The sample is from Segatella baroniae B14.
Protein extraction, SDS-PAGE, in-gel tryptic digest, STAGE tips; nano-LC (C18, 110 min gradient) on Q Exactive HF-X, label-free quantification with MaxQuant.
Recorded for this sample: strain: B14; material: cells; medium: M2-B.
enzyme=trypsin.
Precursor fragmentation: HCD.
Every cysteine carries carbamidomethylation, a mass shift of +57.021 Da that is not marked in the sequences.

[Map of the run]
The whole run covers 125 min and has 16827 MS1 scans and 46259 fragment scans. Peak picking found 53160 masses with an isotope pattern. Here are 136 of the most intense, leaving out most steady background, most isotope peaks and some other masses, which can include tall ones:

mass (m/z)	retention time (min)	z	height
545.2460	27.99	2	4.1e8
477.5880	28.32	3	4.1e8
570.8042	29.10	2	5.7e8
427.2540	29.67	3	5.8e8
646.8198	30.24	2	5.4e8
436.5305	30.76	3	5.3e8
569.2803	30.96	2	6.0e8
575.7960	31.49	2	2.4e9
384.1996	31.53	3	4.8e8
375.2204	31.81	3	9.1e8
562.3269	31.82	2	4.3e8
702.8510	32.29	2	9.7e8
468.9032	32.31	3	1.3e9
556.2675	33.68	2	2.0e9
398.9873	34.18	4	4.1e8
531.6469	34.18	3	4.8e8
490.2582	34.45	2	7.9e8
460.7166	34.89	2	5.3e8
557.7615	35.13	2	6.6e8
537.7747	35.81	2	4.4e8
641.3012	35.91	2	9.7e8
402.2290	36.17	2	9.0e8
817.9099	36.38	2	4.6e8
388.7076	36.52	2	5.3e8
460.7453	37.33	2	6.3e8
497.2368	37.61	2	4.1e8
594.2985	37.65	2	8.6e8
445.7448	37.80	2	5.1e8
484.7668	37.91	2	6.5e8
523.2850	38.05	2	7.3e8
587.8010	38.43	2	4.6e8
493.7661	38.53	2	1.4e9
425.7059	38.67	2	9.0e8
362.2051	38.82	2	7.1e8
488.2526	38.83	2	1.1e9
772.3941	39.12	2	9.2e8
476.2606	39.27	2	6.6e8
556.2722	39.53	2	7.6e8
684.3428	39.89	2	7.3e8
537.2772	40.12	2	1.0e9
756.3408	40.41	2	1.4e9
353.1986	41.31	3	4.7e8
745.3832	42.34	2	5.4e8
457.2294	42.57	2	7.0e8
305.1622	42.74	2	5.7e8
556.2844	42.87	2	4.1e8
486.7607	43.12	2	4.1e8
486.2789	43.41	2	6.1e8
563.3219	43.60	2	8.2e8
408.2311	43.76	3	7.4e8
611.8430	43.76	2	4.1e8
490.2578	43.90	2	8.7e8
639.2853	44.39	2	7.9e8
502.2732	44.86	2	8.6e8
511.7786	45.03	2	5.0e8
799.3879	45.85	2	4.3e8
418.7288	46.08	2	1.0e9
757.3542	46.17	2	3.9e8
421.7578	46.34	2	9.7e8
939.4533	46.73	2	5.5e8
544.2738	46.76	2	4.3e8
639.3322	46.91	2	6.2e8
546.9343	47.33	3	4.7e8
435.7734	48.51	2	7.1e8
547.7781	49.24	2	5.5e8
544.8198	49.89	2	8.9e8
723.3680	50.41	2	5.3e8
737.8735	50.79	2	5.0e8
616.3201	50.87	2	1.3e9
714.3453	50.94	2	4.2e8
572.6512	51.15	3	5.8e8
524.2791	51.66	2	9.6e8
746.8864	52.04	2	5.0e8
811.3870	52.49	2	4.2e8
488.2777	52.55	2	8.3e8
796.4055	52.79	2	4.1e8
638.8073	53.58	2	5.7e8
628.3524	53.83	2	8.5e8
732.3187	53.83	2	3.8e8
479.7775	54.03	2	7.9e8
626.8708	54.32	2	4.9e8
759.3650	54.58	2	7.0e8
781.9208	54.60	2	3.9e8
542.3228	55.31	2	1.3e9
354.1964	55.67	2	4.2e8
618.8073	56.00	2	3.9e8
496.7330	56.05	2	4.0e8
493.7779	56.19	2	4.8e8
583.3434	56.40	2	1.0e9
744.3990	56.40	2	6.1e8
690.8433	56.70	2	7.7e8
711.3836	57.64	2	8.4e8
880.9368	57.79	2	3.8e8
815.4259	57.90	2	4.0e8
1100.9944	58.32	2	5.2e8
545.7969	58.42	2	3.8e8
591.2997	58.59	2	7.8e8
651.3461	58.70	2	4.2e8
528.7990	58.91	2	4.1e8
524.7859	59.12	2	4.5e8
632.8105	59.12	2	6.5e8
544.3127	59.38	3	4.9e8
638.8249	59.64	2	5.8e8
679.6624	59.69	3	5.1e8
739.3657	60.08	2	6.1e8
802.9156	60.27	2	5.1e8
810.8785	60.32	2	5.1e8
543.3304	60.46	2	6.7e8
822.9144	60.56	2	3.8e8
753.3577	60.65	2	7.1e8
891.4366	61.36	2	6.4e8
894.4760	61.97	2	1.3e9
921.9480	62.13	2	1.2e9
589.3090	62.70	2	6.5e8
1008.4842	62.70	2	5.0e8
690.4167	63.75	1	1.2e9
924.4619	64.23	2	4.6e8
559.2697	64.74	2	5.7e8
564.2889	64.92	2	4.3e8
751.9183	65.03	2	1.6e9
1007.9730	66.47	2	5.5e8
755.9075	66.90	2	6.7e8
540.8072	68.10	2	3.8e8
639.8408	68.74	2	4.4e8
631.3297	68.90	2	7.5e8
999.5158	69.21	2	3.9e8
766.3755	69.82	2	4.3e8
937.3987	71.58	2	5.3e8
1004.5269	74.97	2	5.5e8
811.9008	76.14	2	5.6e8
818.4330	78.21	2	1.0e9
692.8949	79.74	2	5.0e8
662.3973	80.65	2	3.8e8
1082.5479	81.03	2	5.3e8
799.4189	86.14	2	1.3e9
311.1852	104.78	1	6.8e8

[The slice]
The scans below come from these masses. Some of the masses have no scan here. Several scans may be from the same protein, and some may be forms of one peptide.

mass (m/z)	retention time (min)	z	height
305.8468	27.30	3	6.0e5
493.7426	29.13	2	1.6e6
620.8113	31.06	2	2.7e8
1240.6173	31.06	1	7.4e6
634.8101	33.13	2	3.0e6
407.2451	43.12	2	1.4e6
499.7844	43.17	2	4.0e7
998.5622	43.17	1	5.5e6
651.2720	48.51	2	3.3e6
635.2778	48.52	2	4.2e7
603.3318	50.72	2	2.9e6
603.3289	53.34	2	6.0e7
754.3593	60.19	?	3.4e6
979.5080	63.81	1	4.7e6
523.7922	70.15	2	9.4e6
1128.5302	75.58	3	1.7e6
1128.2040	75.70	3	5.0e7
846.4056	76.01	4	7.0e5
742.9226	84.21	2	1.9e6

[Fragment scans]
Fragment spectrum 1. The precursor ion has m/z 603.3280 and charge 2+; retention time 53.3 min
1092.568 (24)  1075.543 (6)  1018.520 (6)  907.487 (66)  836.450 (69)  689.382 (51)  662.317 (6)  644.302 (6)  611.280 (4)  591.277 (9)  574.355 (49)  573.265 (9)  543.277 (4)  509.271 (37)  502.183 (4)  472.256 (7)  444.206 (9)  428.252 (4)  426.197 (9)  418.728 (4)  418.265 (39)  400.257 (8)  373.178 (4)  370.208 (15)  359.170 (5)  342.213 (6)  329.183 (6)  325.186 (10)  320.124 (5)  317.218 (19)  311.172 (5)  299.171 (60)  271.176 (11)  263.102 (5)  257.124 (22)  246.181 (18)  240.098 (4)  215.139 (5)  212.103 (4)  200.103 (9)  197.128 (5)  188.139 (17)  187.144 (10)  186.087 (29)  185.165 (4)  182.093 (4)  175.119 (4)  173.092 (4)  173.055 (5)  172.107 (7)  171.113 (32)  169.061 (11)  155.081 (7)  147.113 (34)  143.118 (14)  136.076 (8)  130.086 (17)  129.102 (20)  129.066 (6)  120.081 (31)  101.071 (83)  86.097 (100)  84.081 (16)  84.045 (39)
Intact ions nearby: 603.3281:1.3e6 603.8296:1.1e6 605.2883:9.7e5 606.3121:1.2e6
Annotated peaks: 147.113 is y(1) +K, 246.181 is y(2) +V, 317.218 is y(3) +A, 418.265 is y(4) +T, 574.355 is y(6) +GV, 689.382 is y(7) +D, 836.450 is y(8) +F, 418.728 is y(8)²⁺, 907.487 is y(9) +A, 1092.568 is y(11) +GQ, 171.113 is b(2) +LG, 299.171 is b(3) +Q, 370.208 is b(4) +A, 129.102 is y(1)-H2O, 130.086 is y(1)-NH3, 400.257 is y(4)-H2O, 1018.520 is y(10)-NH3, 509.271 is y(10)-H2O²⁺, 1075.543 is y(11)-NH3, 143.118 is a(2), 271.176 is a(3), 342.213 is a(4), 155.081 is internal-TA-H2O, 172.107 is internal-QA-CO, 173.055 is internal-DG, 173.092 is internal-TA, 186.087 is internal-GQ, 200.103 is internal-QA, 257.124 is internal-GQA, 263.102 is internal-FD, 320.124 is internal-FDG, 329.183 is internal-GVTA, 84.045 is Imm-Q-NH3, 84.081 is Imm-K-NH3, 86.097 is Imm-L/I, 101.071 is Imm-Q, 120.081 is Imm-F
Sequence: LGQAFDGVTAVK - 0.99

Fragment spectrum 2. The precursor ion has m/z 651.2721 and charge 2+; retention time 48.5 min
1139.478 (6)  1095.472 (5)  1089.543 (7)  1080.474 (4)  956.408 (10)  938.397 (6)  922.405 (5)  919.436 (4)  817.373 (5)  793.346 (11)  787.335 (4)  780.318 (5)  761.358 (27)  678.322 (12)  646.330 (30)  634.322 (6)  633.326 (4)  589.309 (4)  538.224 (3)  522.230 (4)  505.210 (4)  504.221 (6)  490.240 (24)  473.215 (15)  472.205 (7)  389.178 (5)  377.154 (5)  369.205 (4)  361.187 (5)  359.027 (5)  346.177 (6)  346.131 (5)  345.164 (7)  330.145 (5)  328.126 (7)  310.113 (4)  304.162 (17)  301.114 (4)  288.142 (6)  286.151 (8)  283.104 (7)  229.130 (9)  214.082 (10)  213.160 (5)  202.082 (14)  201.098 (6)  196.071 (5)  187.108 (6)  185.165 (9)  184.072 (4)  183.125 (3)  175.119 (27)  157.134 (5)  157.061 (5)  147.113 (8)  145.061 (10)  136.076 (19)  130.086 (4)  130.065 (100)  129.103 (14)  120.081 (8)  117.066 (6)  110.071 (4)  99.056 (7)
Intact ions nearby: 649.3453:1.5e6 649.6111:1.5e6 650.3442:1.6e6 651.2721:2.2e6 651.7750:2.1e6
Annotated peaks: 175.119 is y(1) +R, 304.162 is y(2) +E, 522.230 is y(3) +W(+31.99), 678.322 is y(5) +GV, 793.346 is y(6) +D, 956.408 is y(7) +Y, 145.061 is b(2) +GS, 346.131 is b(4) +SN, 780.318 is b(8), 286.151 is y(2)-H2O, 504.221 is y(3)-H2O, 505.210 is y(3)-NH3, 938.397 is y(7)-H2O, 1139.478 is y(9)-H2O, 214.082 is b(3)-H2O, 328.126 is b(4)-H2O, 117.066 is a(2), 136.076 is Imm-Y
Sequence: GSSNYDGVW(+31.99)ER - 0.40

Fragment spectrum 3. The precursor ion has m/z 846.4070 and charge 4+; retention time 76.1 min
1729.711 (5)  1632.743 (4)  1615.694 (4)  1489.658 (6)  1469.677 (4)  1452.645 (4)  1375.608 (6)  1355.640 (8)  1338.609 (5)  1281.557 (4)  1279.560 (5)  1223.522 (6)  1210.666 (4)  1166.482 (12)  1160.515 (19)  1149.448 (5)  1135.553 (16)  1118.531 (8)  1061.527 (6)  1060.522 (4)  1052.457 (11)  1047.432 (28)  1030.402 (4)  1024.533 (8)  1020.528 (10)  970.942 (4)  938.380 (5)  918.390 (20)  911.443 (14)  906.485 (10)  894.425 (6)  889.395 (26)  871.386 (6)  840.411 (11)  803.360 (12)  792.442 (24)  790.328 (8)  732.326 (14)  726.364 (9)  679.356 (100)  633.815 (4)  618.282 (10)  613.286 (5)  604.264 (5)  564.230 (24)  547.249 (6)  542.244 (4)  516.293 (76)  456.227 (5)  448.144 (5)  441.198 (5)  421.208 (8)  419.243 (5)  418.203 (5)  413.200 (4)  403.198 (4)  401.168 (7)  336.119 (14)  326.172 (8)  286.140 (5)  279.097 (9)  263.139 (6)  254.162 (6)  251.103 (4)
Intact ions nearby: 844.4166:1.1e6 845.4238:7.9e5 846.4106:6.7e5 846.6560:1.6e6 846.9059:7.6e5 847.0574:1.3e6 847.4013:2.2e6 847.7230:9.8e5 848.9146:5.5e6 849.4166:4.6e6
Annotated peaks: 418.203 is y(3) +NER, 547.249 is y(4) +E, 618.282 is y(5) +A, 732.326 is y(6) +N, 803.360 is y(7) +A, 918.390 is y(8) +D, 1047.432 is y(9) +E, 1160.515 is y(10) +L, 1375.608 is y(12) +SQ, 1489.658 is y(13) +N, 413.200 is b(4), 542.244 is b(5) +E, 613.286 is b(6) +A, 726.364 is b(7) +L, 840.411 is b(8) +N, 911.443 is b(9) +A, 1024.533 is b(10) +L, 1030.402 is y(9)-NH3, 1632.743 is y(30)-NH3²⁺, 894.425 is b(9)-NH3, 286.140 is a(3), 441.198 is internal-PDVE
Sequence: TPDVEALNALNQSQLDALNSQLEDANAENER - 0.99

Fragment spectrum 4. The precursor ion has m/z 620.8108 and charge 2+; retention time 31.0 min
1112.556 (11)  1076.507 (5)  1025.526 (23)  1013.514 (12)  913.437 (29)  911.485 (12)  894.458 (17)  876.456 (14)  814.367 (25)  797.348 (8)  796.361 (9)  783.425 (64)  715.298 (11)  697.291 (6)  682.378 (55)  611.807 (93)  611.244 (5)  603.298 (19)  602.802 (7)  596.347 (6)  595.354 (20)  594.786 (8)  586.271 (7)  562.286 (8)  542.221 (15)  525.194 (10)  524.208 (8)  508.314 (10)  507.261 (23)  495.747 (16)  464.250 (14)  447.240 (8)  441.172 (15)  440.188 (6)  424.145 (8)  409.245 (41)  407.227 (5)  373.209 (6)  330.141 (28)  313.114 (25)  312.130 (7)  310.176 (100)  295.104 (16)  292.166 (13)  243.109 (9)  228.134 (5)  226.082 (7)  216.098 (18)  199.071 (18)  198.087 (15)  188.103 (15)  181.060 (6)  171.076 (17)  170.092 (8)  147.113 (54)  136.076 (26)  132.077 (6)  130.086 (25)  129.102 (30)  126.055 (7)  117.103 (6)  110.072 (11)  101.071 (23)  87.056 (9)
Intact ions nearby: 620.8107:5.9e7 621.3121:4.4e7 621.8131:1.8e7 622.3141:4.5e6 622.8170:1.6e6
Annotated peaks: 147.113 is y(1) +K, 310.176 is y(2) +Y, 409.245 is y(3) +V, 508.314 is y(4) +V, 682.378 is y(6) +SS, 783.425 is y(7) +T, 911.485 is y(8) +Q, 1025.526 is y(9) +N, 1112.556 is y(10) +S, 216.098 is b(2) +QS, 330.141 is b(3) +N, 129.102 is y(1)-H2O, 130.086 is y(1)-NH3, 292.166 is y(2)-H2O, 894.458 is y(8)-NH3, 447.240 is y(8)-H2O²⁺, 198.087 is b(2)-H2O, 199.071 is b(2)-NH3, 312.130 is b(3)-H2O, 313.114 is b(3)-NH3, 440.188 is b(4)-H2O, 441.172 is b(4)-NH3, 542.221 is b(5)-NH3, 715.298 is b(7)-H2O, 814.367 is b(8)-H2O, 913.437 is b(9)-H2O, 1076.507 is b(10)-H2O, 101.071 is a(1), 188.103 is a(2), 611.807 is p-H2O²⁺, 243.109 is internal-NQ, 373.209 is internal-SSVV, 87.056 is Imm-N, 136.076 is Imm-Y
Sequence: QSNQTSSVVYK - 0.99
Probable co-eluting peptide: VQHNNAIGPYK (2+), giving 228.134 is b(2), 407.227 is y(3), 464.250 is y(4), 876.456 is y(8), 1013.514 is y(9)

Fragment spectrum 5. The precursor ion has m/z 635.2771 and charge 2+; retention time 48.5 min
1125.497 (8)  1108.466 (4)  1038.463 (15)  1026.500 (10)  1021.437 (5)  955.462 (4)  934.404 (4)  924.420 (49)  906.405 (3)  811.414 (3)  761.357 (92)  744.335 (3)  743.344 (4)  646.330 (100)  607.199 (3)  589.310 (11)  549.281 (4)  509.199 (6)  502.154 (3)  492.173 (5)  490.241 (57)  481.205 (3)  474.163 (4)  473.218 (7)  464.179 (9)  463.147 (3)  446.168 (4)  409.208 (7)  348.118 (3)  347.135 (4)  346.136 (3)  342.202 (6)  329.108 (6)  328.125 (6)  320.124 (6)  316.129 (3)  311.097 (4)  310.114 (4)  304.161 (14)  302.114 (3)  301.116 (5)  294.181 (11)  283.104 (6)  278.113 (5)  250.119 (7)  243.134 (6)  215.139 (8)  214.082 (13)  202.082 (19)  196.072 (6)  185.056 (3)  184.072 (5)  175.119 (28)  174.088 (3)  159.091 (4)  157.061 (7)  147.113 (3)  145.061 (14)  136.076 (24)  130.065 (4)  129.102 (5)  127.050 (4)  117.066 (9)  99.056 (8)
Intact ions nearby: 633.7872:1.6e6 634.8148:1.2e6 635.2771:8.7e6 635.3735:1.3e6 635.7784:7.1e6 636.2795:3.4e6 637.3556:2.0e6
Annotated peaks: 175.119 is y(1) +R, 304.161 is y(2) +E, 490.241 is y(3) +W, 589.310 is y(4) +V, 646.330 is y(5) +G, 761.357 is y(6) +D, 924.420 is y(7) +Y, 1038.463 is y(8) +N, 1125.497 is y(9) +S, 145.061 is b(2) +GS, 346.136 is b(4) +SN, 509.199 is b(5) +Y, 473.218 is y(3)-NH3, 743.344 is y(6)-H2O, 744.335 is y(6)-NH3, 906.405 is y(7)-H2O, 1021.437 is y(8)-NH3, 1108.466 is y(9)-NH3, 127.050 is b(2)-H2O, 214.082 is b(3)-H2O, 328.125 is b(4)-H2O, 329.108 is b(4)-NH3, 492.173 is b(5)-NH3, 607.199 is b(6)-NH3, 117.066 is a(2), 481.205 is a(5), 174.088 is internal-SN-CO, 184.072 is internal-SN-H2O, 202.082 is internal-SN, 250.119 is internal-NY-CO, 278.113 is internal-NY, 316.129 is internal-WE, 136.076 is Imm-Y, 159.091 is Imm-W
Sequence: GSSNYDGVWER - 0.99

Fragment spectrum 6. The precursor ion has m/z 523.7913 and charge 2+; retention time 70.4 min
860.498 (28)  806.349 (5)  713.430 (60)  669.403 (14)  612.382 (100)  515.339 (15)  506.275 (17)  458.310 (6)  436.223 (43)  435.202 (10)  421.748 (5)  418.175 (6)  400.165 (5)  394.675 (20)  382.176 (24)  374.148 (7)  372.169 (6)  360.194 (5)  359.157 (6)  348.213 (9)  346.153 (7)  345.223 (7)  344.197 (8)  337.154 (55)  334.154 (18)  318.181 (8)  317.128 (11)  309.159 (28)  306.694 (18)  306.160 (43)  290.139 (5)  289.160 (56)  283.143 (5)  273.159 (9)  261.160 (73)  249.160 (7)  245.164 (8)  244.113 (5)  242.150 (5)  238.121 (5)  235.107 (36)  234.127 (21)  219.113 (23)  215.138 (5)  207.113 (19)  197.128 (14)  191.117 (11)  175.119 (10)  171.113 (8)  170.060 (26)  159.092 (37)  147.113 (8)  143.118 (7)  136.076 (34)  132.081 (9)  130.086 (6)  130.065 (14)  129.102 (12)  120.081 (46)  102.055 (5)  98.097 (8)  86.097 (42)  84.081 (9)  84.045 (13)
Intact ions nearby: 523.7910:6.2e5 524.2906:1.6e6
Annotated peaks: 175.119 is y(1) +R, 345.223 is y(3) +GL, 458.310 is y(4) +I, 612.382 is y(6) +PG, 306.694 is y(6)²⁺, 713.430 is y(7) +T, 860.498 is y(8) +F, 334.154 is b(2) +WF, 435.202 is b(3) +T, 348.213 is y(7)-H2O²⁺, 421.748 is y(8)-H2O²⁺, 306.160 is a(2), 86.097 is Imm-L/I, 120.081 is Imm-F, 159.092 is Imm-W
Sequence: WFTPGIGLR - 0.99

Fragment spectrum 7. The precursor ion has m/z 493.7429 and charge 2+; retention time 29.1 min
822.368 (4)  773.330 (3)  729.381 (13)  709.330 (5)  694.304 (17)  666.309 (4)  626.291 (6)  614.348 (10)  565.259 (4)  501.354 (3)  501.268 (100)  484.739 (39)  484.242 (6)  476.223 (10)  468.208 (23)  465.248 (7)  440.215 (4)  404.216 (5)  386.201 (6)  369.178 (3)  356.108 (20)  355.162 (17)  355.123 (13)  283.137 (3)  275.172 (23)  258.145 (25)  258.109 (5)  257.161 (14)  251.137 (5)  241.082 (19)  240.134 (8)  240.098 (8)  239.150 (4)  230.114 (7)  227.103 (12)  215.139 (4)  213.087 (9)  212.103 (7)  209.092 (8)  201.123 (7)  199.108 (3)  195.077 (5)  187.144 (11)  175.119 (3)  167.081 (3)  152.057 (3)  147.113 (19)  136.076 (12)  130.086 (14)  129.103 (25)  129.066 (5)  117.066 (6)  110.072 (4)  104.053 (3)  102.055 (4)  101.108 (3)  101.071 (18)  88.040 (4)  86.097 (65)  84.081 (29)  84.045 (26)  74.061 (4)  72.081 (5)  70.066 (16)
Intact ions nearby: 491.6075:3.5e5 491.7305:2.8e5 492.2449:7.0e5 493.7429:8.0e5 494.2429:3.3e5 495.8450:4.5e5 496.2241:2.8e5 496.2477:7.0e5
Annotated peaks: 147.113 is y(1) +K, 275.172 is y(2) +Q, 404.216 is y(3) +E, 501.268 is y(4) +P, 251.137 is y(4)²⁺, 614.348 is y(5) +L, 729.381 is y(6) +D, 258.109 is b(2) +QE, 129.103 is y(1)-H2O, 130.086 is y(1)-NH3, 257.161 is y(2)-H2O, 258.145 is y(2)-NH3, 386.201 is y(3)-H2O, 484.242 is y(4)-NH3, 240.098 is b(2)-H2O, 241.082 is b(2)-NH3, 355.123 is b(3)-H2O, 356.108 is b(3)-NH3, 468.208 is b(4)-H2O, 565.259 is b(5)-H2O, 694.304 is b(6)-H2O, 822.368 is b(7)-H2O, 101.071 is a(1), 230.114 is a(2), 484.739 is p-H2O²⁺, 199.108 is internal-PE-CO, 209.092 is internal-PE-H2O, 227.103 is internal-PE, 355.162 is internal-PEQ, 70.066 is Imm-P, 84.045 is Imm-E-H2O, 84.081 is Imm-K-NH3, 86.097 is Imm-L/I, 88.040 is Imm-D, 101.108 is Imm-K, 102.055 is Imm-E
Sequence: QEDLPEQK - 0.99

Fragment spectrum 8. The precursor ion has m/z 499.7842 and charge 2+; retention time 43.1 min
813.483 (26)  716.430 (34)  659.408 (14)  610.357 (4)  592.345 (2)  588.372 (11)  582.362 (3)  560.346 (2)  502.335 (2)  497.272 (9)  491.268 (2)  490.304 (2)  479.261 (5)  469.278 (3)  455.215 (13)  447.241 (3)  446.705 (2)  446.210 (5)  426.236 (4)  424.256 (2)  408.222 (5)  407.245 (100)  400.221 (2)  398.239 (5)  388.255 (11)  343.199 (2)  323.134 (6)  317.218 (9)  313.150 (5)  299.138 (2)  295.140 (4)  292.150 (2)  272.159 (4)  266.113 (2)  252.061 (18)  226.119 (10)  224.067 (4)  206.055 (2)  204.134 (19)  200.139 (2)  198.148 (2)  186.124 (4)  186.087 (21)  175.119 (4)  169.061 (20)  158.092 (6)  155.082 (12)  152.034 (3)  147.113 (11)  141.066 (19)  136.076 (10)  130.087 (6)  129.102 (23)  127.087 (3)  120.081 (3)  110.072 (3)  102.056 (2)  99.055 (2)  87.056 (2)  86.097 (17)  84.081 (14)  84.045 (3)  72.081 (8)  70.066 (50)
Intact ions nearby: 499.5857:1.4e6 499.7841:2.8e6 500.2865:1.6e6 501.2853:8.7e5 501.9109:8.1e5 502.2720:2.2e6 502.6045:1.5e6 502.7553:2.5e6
Annotated peaks: 147.113 is y(1) +K, 204.134 is y(2) +G, 317.218 is y(3) +L, 388.255 is y(4) +A, 588.372 is y(6) +SI, 659.408 is y(7) +A, 716.430 is y(8) +G, 813.483 is y(9) +P, 407.245 is y(9)²⁺, 186.087 is b(2) +AN, 129.102 is y(1)-H2O, 130.087 is y(1)-NH3, 186.124 is y(2)-H2O, 398.239 is y(9)-H2O²⁺, 169.061 is b(2)-NH3, 266.113 is b(3)-NH3, 323.134 is b(4)-NH3, 158.092 is a(2), 491.268 is p-NH3²⁺, 127.087 is internal-PG-CO, 155.082 is internal-PG, 226.119 is internal-PGA, 272.159 is internal-ASI, 313.150 is internal-PGAS, 343.199 is internal-ASIA, 426.236 is internal-PGASI, 497.272 is internal-PGASIA, 70.066 is Imm-P, 84.081 is Imm-K-NH3, 86.097 is Imm-L/I, 87.056 is Imm-N
Sequence: ANPGASIALGK - 0.99

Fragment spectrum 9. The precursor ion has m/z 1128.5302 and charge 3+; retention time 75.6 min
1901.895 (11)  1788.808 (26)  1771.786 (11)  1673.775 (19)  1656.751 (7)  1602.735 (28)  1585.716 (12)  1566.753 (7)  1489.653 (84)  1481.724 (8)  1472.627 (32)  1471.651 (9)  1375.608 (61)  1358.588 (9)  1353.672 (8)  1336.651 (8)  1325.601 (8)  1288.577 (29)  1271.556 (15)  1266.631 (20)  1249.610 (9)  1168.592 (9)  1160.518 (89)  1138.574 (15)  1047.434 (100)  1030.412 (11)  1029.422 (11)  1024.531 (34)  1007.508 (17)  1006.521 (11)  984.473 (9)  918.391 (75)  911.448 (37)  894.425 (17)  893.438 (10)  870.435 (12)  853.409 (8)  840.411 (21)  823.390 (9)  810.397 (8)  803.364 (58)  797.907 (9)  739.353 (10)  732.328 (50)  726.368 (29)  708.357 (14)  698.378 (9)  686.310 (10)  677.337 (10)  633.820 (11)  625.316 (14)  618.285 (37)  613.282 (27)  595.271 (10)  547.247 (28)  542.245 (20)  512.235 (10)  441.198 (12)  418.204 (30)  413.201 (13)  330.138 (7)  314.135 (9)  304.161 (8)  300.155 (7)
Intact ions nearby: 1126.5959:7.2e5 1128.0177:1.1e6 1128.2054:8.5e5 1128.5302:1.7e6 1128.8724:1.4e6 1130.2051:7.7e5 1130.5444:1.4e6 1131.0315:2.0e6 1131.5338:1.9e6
Annotated peaks: 304.161 is y(2) +ER, 418.204 is y(3) +N, 547.247 is y(4) +E, 618.285 is y(5) +A, 732.328 is y(6) +N, 803.364 is y(7) +A, 918.391 is y(8) +D, 1047.434 is y(9) +E, 1160.518 is y(10) +L, 1288.577 is y(11) +Q, 1375.608 is y(12) +S, 1489.653 is y(13) +N, 1602.735 is y(14) +L, 1673.775 is y(15) +A, 1788.808 is y(16) +D, 1901.895 is y(17) +L, 314.135 is b(3) +TPD, 413.201 is b(4) +V, 542.245 is b(5) +E, 613.282 is b(6) +A, 726.368 is b(7) +L, 840.411 is b(8) +N, 911.448 is b(9) +A, 1024.531 is b(10) +L, 1138.574 is b(11) +N, 1266.631 is b(12) +Q, 1353.672 is b(13) +S, 1481.724 is b(14) +Q, 1029.422 is y(9)-H2O, 1030.412 is y(9)-NH3, 1271.556 is y(11)-NH3, 1358.588 is y(12)-NH3, 1471.651 is y(13)-H2O, 1472.627 is y(13)-NH3, 1585.716 is y(14)-NH3, 1656.751 is y(15)-NH3, 1771.786 is y(16)-NH3, 595.271 is b(6)-H2O, 708.357 is b(7)-H2O, 823.390 is b(8)-NH3, 893.438 is b(9)-H2O, 894.425 is b(9)-NH3, 1006.521 is b(10)-H2O, 1007.508 is b(10)-NH3, 1249.610 is b(12)-NH3, 300.155 is internal-VEA, 330.138 is internal-NQS, 441.198 is internal-PDVE, 512.235 is internal-PDVEA, 625.316 is internal-PDVEAL
Sequence: TPDVEALNALNQSQLDALNSQLEDANAENER at M+1 - 0.90

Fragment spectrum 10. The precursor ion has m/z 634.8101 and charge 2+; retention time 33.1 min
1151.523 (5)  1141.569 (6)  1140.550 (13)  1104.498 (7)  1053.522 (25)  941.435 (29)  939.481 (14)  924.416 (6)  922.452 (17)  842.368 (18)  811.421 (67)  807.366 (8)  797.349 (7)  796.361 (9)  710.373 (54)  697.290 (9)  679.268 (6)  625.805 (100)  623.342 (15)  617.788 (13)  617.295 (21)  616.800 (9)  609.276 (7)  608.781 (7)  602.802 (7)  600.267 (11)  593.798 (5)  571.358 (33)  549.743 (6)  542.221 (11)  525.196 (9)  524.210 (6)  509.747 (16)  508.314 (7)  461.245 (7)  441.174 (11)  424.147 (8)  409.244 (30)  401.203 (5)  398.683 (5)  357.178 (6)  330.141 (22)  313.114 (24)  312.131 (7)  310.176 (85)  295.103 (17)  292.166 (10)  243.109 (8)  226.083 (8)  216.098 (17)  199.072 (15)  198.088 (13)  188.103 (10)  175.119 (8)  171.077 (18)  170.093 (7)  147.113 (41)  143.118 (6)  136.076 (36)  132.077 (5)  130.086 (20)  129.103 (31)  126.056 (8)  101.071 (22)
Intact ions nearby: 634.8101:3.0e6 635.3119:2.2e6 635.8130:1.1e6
Relative to scan 4, the neutral mass is about 28.00 Da heavier. Recurring here: scan 4's b(2), b(3), y(1), y(2), y(3) and y(4). Shifted by that mass: that scan's y(6) to 710.373, y(7) to 811.421, y(8) to 939.481, y(9) to 1053.522, y(10) to 1140.550.
Annotated peaks: 147.113 is y(1) +K, 310.176 is y(2) +Y, 409.244 is y(3) +V, 508.314 is y(4) +V, 623.342 is y(5) +S(+27.99), 710.373 is y(6) +S, 811.421 is y(7) +T, 939.481 is y(8) +Q, 1053.522 is y(9) +N, 1140.550 is y(10) +S, 216.098 is b(2) +QS, 330.141 is b(3) +N, 129.103 is y(1)-H2O, 130.086 is y(1)-NH3, 292.166 is y(2)-H2O, 922.452 is y(8)-NH3, 198.088 is b(2)-H2O, 199.072 is b(2)-NH3, 312.131 is b(3)-H2O, 313.114 is b(3)-NH3, 441.174 is b(4)-NH3, 542.221 is b(5)-NH3, 842.368 is b(8)-H2O, 941.435 is b(9)-H2O, 1104.498 is b(10)-H2O, 101.071 is a(1), 188.103 is a(2), 625.805 is p-H2O²⁺, 243.109 is internal-NQ, 401.203 is internal-SS(+27.99)VV, 136.076 is Imm-Y
Sequence: QSNQTSS(+27.99)VVYK - 0.85

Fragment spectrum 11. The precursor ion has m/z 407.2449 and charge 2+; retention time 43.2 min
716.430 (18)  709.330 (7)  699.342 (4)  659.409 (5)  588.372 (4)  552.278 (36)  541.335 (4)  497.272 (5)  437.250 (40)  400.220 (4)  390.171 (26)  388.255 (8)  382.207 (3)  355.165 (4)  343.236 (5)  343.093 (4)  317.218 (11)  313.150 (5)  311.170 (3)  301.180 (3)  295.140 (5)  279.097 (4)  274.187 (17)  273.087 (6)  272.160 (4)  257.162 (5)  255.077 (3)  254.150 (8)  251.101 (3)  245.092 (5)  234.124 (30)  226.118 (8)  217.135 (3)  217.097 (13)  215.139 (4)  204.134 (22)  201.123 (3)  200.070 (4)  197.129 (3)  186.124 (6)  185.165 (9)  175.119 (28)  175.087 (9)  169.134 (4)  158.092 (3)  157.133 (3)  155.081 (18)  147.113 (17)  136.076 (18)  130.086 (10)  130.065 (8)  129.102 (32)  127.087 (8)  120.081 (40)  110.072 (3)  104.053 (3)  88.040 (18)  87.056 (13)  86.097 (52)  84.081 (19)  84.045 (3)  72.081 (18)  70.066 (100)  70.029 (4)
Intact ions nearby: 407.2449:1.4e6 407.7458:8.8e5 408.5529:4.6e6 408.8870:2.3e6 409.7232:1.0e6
Relative to scan 8, the neutral mass is about 185.08 Da lighter. The peaks in common include scan 8's y(1), y(2), y(3), y(4), y(6), y(7) and y(8).
Annotated peaks: 147.113 is y(1) +K, 204.134 is y(2) +G, 317.218 is y(3) +L, 388.255 is y(4) +A, 588.372 is y(6) +SI, 659.409 is y(7) +A, 716.430 is y(8) +G, 155.081 is b(2) +PG, 226.118 is b(3) +A, 313.150 is b(4) +S, 497.272 is b(6) +IA, 129.102 is y(1)-H2O, 130.086 is y(1)-NH3, 186.124 is y(2)-H2O, 295.140 is b(4)-H2O, 127.087 is a(2), 254.150 is internal-ASI-H2O, 272.160 is internal-ASI, 70.066 is Imm-P, 84.081 is Imm-K-NH3, 86.097 is Imm-L/I
Sequence: PGASIALGK - 0.99

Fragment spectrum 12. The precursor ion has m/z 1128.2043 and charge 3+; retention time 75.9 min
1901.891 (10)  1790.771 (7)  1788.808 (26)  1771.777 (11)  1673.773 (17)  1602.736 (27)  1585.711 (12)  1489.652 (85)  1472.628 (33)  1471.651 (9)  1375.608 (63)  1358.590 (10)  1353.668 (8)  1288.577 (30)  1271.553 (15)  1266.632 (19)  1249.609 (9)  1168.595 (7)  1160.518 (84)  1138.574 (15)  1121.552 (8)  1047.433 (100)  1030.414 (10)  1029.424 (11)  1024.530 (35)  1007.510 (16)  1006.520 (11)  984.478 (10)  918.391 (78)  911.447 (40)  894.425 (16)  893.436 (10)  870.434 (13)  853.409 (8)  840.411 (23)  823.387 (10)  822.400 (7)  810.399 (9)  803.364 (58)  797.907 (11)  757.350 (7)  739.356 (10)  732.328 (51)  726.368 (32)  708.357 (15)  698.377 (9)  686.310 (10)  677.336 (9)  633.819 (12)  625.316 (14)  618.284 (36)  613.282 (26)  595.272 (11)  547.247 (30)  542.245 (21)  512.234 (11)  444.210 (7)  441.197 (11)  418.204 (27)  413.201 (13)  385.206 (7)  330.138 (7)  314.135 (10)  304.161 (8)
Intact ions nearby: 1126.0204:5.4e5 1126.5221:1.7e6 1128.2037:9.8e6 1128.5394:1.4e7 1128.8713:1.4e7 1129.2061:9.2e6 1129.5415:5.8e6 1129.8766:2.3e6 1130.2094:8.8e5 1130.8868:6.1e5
The same neutral mass as scan 3, in a different charge state and at about the same time. The peaks in common include scan 3's y(5), y(6), y(7), y(8), y(9), y(10), y(12) and y(13).
Annotated peaks: 304.161 is y(2) +ER, 418.204 is y(3) +N, 547.247 is y(4) +E, 618.284 is y(5) +A, 732.328 is y(6) +N, 803.364 is y(7) +A, 918.391 is y(8) +D, 1047.433 is y(9) +E, 1160.518 is y(10) +L, 1288.577 is y(11) +Q, 1375.608 is y(12) +S, 1489.652 is y(13) +N, 1602.736 is y(14) +L, 1673.773 is y(15) +A, 1788.808 is y(16) +D, 1901.891 is y(17) +L, 314.135 is b(3) +TPD, 413.201 is b(4) +V, 542.245 is b(5) +E, 613.282 is b(6) +A, 726.368 is b(7) +L, 840.411 is b(8) +N, 911.447 is b(9) +A, 1024.530 is b(10) +L, 1138.574 is b(11) +N, 1266.632 is b(12) +Q, 1353.668 is b(13) +S, 1029.424 is y(9)-H2O, 1030.414 is y(9)-NH3, 1271.553 is y(11)-NH3, 1358.590 is y(12)-NH3, 1471.651 is y(13)-H2O, 1472.628 is y(13)-NH3, 1585.711 is y(14)-NH3, 1771.777 is y(16)-NH3, 595.272 is b(6)-H2O, 708.357 is b(7)-H2O, 822.400 is b(8)-H2O, 823.387 is b(8)-NH3, 893.436 is b(9)-H2O, 894.425 is b(9)-NH3, 1006.520 is b(10)-H2O, 1007.510 is b(10)-NH3, 1121.552 is b(11)-NH3, 1249.609 is b(12)-NH3, 385.206 is a(4), 441.197 is internal-PDVE, 444.210 is internal-SQLD, 512.234 is internal-PDVEA, 625.316 is internal-PDVEAL
Sequence: TPDVEALNALNQSQLDALNSQLEDANAENER - 0.99

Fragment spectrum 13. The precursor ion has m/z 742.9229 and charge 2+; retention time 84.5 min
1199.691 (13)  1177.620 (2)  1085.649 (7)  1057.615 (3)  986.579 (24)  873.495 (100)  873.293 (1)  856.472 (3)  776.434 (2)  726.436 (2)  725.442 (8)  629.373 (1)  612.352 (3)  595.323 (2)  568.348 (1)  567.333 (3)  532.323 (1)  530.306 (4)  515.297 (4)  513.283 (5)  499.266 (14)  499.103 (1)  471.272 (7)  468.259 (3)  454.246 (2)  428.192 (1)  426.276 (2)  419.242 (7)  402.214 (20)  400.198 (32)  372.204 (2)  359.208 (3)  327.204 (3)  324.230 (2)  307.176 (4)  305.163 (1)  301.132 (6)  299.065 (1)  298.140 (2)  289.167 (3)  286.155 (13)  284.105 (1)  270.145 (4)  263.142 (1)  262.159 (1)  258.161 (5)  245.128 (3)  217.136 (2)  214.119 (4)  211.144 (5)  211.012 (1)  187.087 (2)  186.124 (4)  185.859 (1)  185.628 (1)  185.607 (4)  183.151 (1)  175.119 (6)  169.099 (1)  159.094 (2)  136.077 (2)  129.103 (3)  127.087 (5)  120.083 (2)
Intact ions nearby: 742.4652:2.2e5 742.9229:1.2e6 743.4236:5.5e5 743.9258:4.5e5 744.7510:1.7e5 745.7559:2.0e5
Annotated peaks: 175.119 is y(1) +R, 530.306 is y(6), 629.373 is y(7) +V, 873.495 is y(9) +PF, 986.579 is y(10) +I, 1085.649 is y(11) +V, 1199.691 is y(12) +N, 286.155 is b(2) +VW, 400.198 is b(3) +N, 499.266 is b(4) +V, 612.352 is b(5) +I, 856.472 is b(7) +PF, 513.283 is y(6)-NH3, 595.323 is b(5)-NH3, 258.161 is a(2), 372.204 is a(3), 471.272 is a(4), 183.151 is internal-IP-CO, 186.124 is internal-NV-CO, 211.144 is internal-IP, 214.119 is internal-NV, 217.136 is internal-PF-CO, 245.128 is internal-PF, 301.132 is internal-WN, 327.204 is internal-NVI, 120.083 is Imm-F, 159.094 is Imm-W
Sequence: VWNVIPFVGAGLGR - 0.99

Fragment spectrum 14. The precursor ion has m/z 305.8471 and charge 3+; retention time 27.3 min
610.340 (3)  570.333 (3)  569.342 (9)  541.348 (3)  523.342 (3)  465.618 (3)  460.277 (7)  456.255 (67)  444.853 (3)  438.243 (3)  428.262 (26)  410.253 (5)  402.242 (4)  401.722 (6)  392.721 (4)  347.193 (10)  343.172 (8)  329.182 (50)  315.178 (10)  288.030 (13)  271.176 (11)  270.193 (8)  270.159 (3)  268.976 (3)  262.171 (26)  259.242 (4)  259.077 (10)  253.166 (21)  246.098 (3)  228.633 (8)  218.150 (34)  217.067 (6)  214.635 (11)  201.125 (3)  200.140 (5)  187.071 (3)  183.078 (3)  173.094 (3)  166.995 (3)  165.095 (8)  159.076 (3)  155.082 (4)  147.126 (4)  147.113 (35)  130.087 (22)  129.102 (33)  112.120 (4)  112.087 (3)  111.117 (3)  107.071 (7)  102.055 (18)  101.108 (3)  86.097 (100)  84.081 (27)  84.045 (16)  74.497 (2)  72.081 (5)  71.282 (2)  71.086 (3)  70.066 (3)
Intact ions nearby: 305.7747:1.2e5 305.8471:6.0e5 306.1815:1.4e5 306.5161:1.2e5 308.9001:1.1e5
Annotated peaks: 147.113 is y(1) +K, 218.150 is y(2) +A, 347.193 is y(3) +E, 460.277 is y(4) +L, 401.722 is y(7)²⁺ +RGE, 270.193 is b(2) +LR, 456.255 is b(4) +GE, 228.633 is b(4)²⁺, 569.342 is b(5) +L, 129.102 is y(1)-H2O, 130.087 is y(1)-NH3, 200.140 is y(2)-H2O, 201.125 is y(2)-NH3, 329.182 is y(3)-H2O, 165.095 is y(3)-H2O²⁺, 392.721 is y(7)-H2O²⁺, 253.166 is b(2)-NH3, 438.243 is b(4)-H2O, 428.262 is a(4), 541.348 is a(5), 159.076 is internal-GE-CO, 187.071 is internal-GE, 343.172 is internal-RGE, 84.045 is Imm-E-H2O, 84.081 is Imm-K-NH3, 86.097 is Imm-L/I, 101.108 is Imm-K, 102.055 is Imm-E, 112.087 is Imm-R-NH3
Sequence: LRGELEAK - 0.99

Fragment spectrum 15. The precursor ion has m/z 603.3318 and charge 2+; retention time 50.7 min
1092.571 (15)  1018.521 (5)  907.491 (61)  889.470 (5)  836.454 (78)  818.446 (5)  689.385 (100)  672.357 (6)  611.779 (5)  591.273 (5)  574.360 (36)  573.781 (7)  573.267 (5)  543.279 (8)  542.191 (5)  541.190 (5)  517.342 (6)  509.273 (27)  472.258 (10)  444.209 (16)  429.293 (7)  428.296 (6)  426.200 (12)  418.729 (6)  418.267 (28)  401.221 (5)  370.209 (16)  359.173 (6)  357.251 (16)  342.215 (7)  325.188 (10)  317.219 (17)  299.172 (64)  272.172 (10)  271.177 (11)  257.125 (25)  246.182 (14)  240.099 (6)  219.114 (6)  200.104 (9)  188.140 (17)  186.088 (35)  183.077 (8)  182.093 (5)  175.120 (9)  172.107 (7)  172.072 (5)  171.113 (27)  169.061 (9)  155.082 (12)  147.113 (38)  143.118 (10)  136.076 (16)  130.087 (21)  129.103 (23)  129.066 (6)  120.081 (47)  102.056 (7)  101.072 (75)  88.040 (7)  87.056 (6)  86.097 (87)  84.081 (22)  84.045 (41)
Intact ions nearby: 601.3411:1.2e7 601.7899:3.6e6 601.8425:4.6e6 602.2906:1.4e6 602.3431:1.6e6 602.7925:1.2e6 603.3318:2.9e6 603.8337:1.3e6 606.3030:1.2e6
Same precursor as scan 1, but 3 min earlier. The peaks in common include scan 1's y(3), y(4), y(6), y(7), y(8), y(8)²⁺, y(9) and y(11).
Annotated peaks: 147.113 is y(1) +K, 246.182 is y(2) +V, 317.219 is y(3) +A, 418.267 is y(4) +T, 574.360 is y(6) +GV, 689.385 is y(7) +D, 836.454 is y(8) +F, 418.729 is y(8)²⁺, 907.491 is y(9) +A, 1092.571 is y(11) +GQ, 171.113 is b(2) +LG, 299.172 is b(3) +Q, 370.209 is b(4) +A, 129.103 is y(1)-H2O, 130.087 is y(1)-NH3, 672.357 is y(7)-NH3, 818.446 is y(8)-H2O, 1018.521 is y(10)-NH3, 509.273 is y(10)-H2O²⁺, 143.118 is a(2), 271.177 is a(3), 342.215 is a(4), 172.107 is internal-QA-CO, 186.088 is internal-GQ, 200.104 is internal-QA, 219.114 is internal-AF, 257.125 is internal-GQA, 84.045 is Imm-Q-NH3, 84.081 is Imm-K-NH3, 86.097 is Imm-L/I, 88.040 is Imm-D, 101.072 is Imm-Q, 120.081 is Imm-F
Sequence: LGQAFDGVTAVK - 0.99

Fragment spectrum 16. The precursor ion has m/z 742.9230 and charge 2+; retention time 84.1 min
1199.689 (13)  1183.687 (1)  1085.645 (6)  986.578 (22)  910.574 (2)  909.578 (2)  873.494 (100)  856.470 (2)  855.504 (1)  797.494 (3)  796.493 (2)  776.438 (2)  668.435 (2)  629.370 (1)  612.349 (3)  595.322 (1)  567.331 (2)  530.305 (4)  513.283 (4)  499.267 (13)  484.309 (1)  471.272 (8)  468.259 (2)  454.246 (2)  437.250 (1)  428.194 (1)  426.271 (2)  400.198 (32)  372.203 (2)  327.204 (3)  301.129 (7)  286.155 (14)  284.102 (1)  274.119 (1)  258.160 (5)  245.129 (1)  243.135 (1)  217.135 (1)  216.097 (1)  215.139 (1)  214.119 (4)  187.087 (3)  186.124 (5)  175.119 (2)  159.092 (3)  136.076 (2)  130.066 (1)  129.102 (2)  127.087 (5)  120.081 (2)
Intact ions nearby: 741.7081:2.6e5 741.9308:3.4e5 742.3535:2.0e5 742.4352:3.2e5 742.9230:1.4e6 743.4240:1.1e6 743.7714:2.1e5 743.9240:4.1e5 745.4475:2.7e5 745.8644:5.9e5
Same precursor as scan 13 and at about the same time. Shared peaks include that scan's b(7), y(1), y(6), y(7), y(9), y(10), y(11) and y(12).
Annotated peaks: 175.119 is y(1) +R, 530.305 is y(6), 629.370 is y(7) +V, 776.438 is y(8) +F, 873.494 is y(9) +P, 437.250 is y(9)²⁺, 986.578 is y(10) +I, 1085.645 is y(11) +V, 1199.689 is y(12) +N, 286.155 is b(2) +VW, 400.198 is b(3) +N, 499.267 is b(4) +V, 612.349 is b(5) +I, 856.470 is b(7) +PF, 513.283 is y(6)-NH3, 595.322 is b(5)-NH3, 258.160 is a(2), 372.203 is a(3), 471.272 is a(4), 186.124 is internal-NV-CO, 214.119 is internal-NV, 217.135 is internal-PF-CO, 245.129 is internal-PF, 301.129 is internal-WN, 327.204 is internal-NVI, 120.081 is Imm-F, 159.092 is Imm-W
Sequence: VWNVIPFVGAGLGR - 0.99

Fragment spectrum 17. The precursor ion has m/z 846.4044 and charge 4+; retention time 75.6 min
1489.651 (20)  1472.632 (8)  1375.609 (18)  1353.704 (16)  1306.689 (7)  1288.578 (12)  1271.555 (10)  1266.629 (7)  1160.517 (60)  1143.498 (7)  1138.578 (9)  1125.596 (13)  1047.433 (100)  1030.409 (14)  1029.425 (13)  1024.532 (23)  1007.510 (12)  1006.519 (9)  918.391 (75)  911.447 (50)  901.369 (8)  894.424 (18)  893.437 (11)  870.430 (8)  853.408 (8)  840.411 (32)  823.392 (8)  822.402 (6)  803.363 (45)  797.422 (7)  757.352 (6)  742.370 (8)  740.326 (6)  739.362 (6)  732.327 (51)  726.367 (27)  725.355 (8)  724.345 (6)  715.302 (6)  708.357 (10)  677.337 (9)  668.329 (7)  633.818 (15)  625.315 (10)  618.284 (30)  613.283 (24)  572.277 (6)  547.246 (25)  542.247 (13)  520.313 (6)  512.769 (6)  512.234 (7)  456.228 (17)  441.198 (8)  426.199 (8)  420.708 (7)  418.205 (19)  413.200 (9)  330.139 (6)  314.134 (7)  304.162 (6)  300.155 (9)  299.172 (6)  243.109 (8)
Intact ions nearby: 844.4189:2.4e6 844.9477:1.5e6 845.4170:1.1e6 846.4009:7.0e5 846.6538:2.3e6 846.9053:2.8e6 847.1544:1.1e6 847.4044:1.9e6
The same neutral mass as scan 12, at another charge and at about the same time. Shared peaks include that scan's y(6), y(7), y(8), y(9), y(10), y(11), y(12) and y(13).
Annotated peaks: 304.162 is y(2) +ER, 418.205 is y(3) +N, 547.246 is y(4) +E, 618.284 is y(5) +A, 732.327 is y(6) +N, 803.363 is y(7) +A, 918.391 is y(8) +D, 1047.433 is y(9) +E, 1160.517 is y(10) +L, 1288.578 is y(11) +Q, 1375.609 is y(12) +S, 1489.651 is y(13) +N, 314.134 is b(3) +TPD, 413.200 is b(4) +V, 542.247 is b(5) +E, 613.283 is b(6) +A, 726.367 is b(7) +L, 840.411 is b(8) +N, 911.447 is b(9) +A, 1024.532 is b(10) +L, 1138.578 is b(11) +N, 1266.629 is b(12) +Q, 715.302 is y(6)-NH3, 901.369 is y(8)-NH3, 1029.425 is y(9)-H2O, 1030.409 is y(9)-NH3, 1143.498 is y(10)-NH3, 1271.555 is y(11)-NH3, 1472.632 is y(13)-NH3, 708.357 is b(7)-H2O, 822.402 is b(8)-H2O, 893.437 is b(9)-H2O, 894.424 is b(9)-NH3, 1006.519 is b(10)-H2O, 1007.510 is b(10)-NH3, 243.109 is internal-NQ, 299.172 is internal-ALN, 300.155 is internal-VEA, 330.139 is internal-NQS, 441.198 is internal-PDVE, 512.234 is internal-PDVEA, 625.315 is internal-PDVEAL
Sequence: TPDVEALNALNQSQLDALNSQLEDANAENER - 0.99

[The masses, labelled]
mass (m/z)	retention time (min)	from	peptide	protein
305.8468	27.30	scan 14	LRGELEAK	Putative immunoreactive 42kD antigen PG33 (D8DWM4)
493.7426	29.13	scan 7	QEDLPEQK	Putative immunoreactive 42kD antigen PG33 (D8DWM4)
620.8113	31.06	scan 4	QSNQTSSVVYK	Putative immunoreactive 42kD antigen PG33 (D8DWM4)
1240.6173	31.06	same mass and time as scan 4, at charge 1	QSNQTSSVVYK	Putative immunoreactive 42kD antigen PG33 (D8DWM4)
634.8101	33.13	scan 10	QSNQTSS(+27.99)VVYK	Putative immunoreactive 42kD antigen PG33 (D8DWM4)
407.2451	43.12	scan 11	PGASIALGK	Putative immunoreactive 42kD antigen PG33 (D8DWM4)
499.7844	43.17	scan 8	ANPGASIALGK	Putative immunoreactive 42kD antigen PG33 (D8DWM4)
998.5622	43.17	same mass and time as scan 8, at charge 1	ANPGASIALGK	Putative immunoreactive 42kD antigen PG33 (D8DWM4)
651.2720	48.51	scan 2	GSSNYDGVW(+31.99)ER (only a guess)	Putative immunoreactive 42kD antigen PG33 (D8DWM4), if the peptide is right
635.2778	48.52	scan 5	GSSNYDGVWER	Putative immunoreactive 42kD antigen PG33 (D8DWM4)
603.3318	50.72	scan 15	LGQAFDGVTAVK	Putative immunoreactive 42kD antigen PG33 (D8DWM4)
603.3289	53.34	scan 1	LGQAFDGVTAVK	Putative immunoreactive 42kD antigen PG33 (D8DWM4)
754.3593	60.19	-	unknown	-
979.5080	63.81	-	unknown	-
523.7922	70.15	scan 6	WFTPGIGLR	Putative immunoreactive 42kD antigen PG33 (D8DWM4)
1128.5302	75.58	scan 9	TPDVEALNALNQSQLDALNSQLEDANAENER at M+1	Putative immunoreactive 42kD antigen PG33 (D8DWM4)
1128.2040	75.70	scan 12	TPDVEALNALNQSQLDALNSQLEDANAENER	Putative immunoreactive 42kD antigen PG33 (D8DWM4)
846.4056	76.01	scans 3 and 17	TPDVEALNALNQSQLDALNSQLEDANAENER	Putative immunoreactive 42kD antigen PG33 (D8DWM4)
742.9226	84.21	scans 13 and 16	VWNVIPFVGAGLGR	Putative immunoreactive 42kD antigen PG33 (D8DWM4)

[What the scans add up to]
- Scans 1, 3, 4, 5, 6, 7, 8, 9, 10, 11, 12, 13, 14, 15, 16 and 17: 10 peptides of Putative immunoreactive 42kD antigen PG33 (PBR_2058, D8DWM4, Segatella baroniae). These scans cover residues 20-27, 70-89, 135-148, 184-206 and 229-278 of its 382 residues. Scan 2 may belong here too.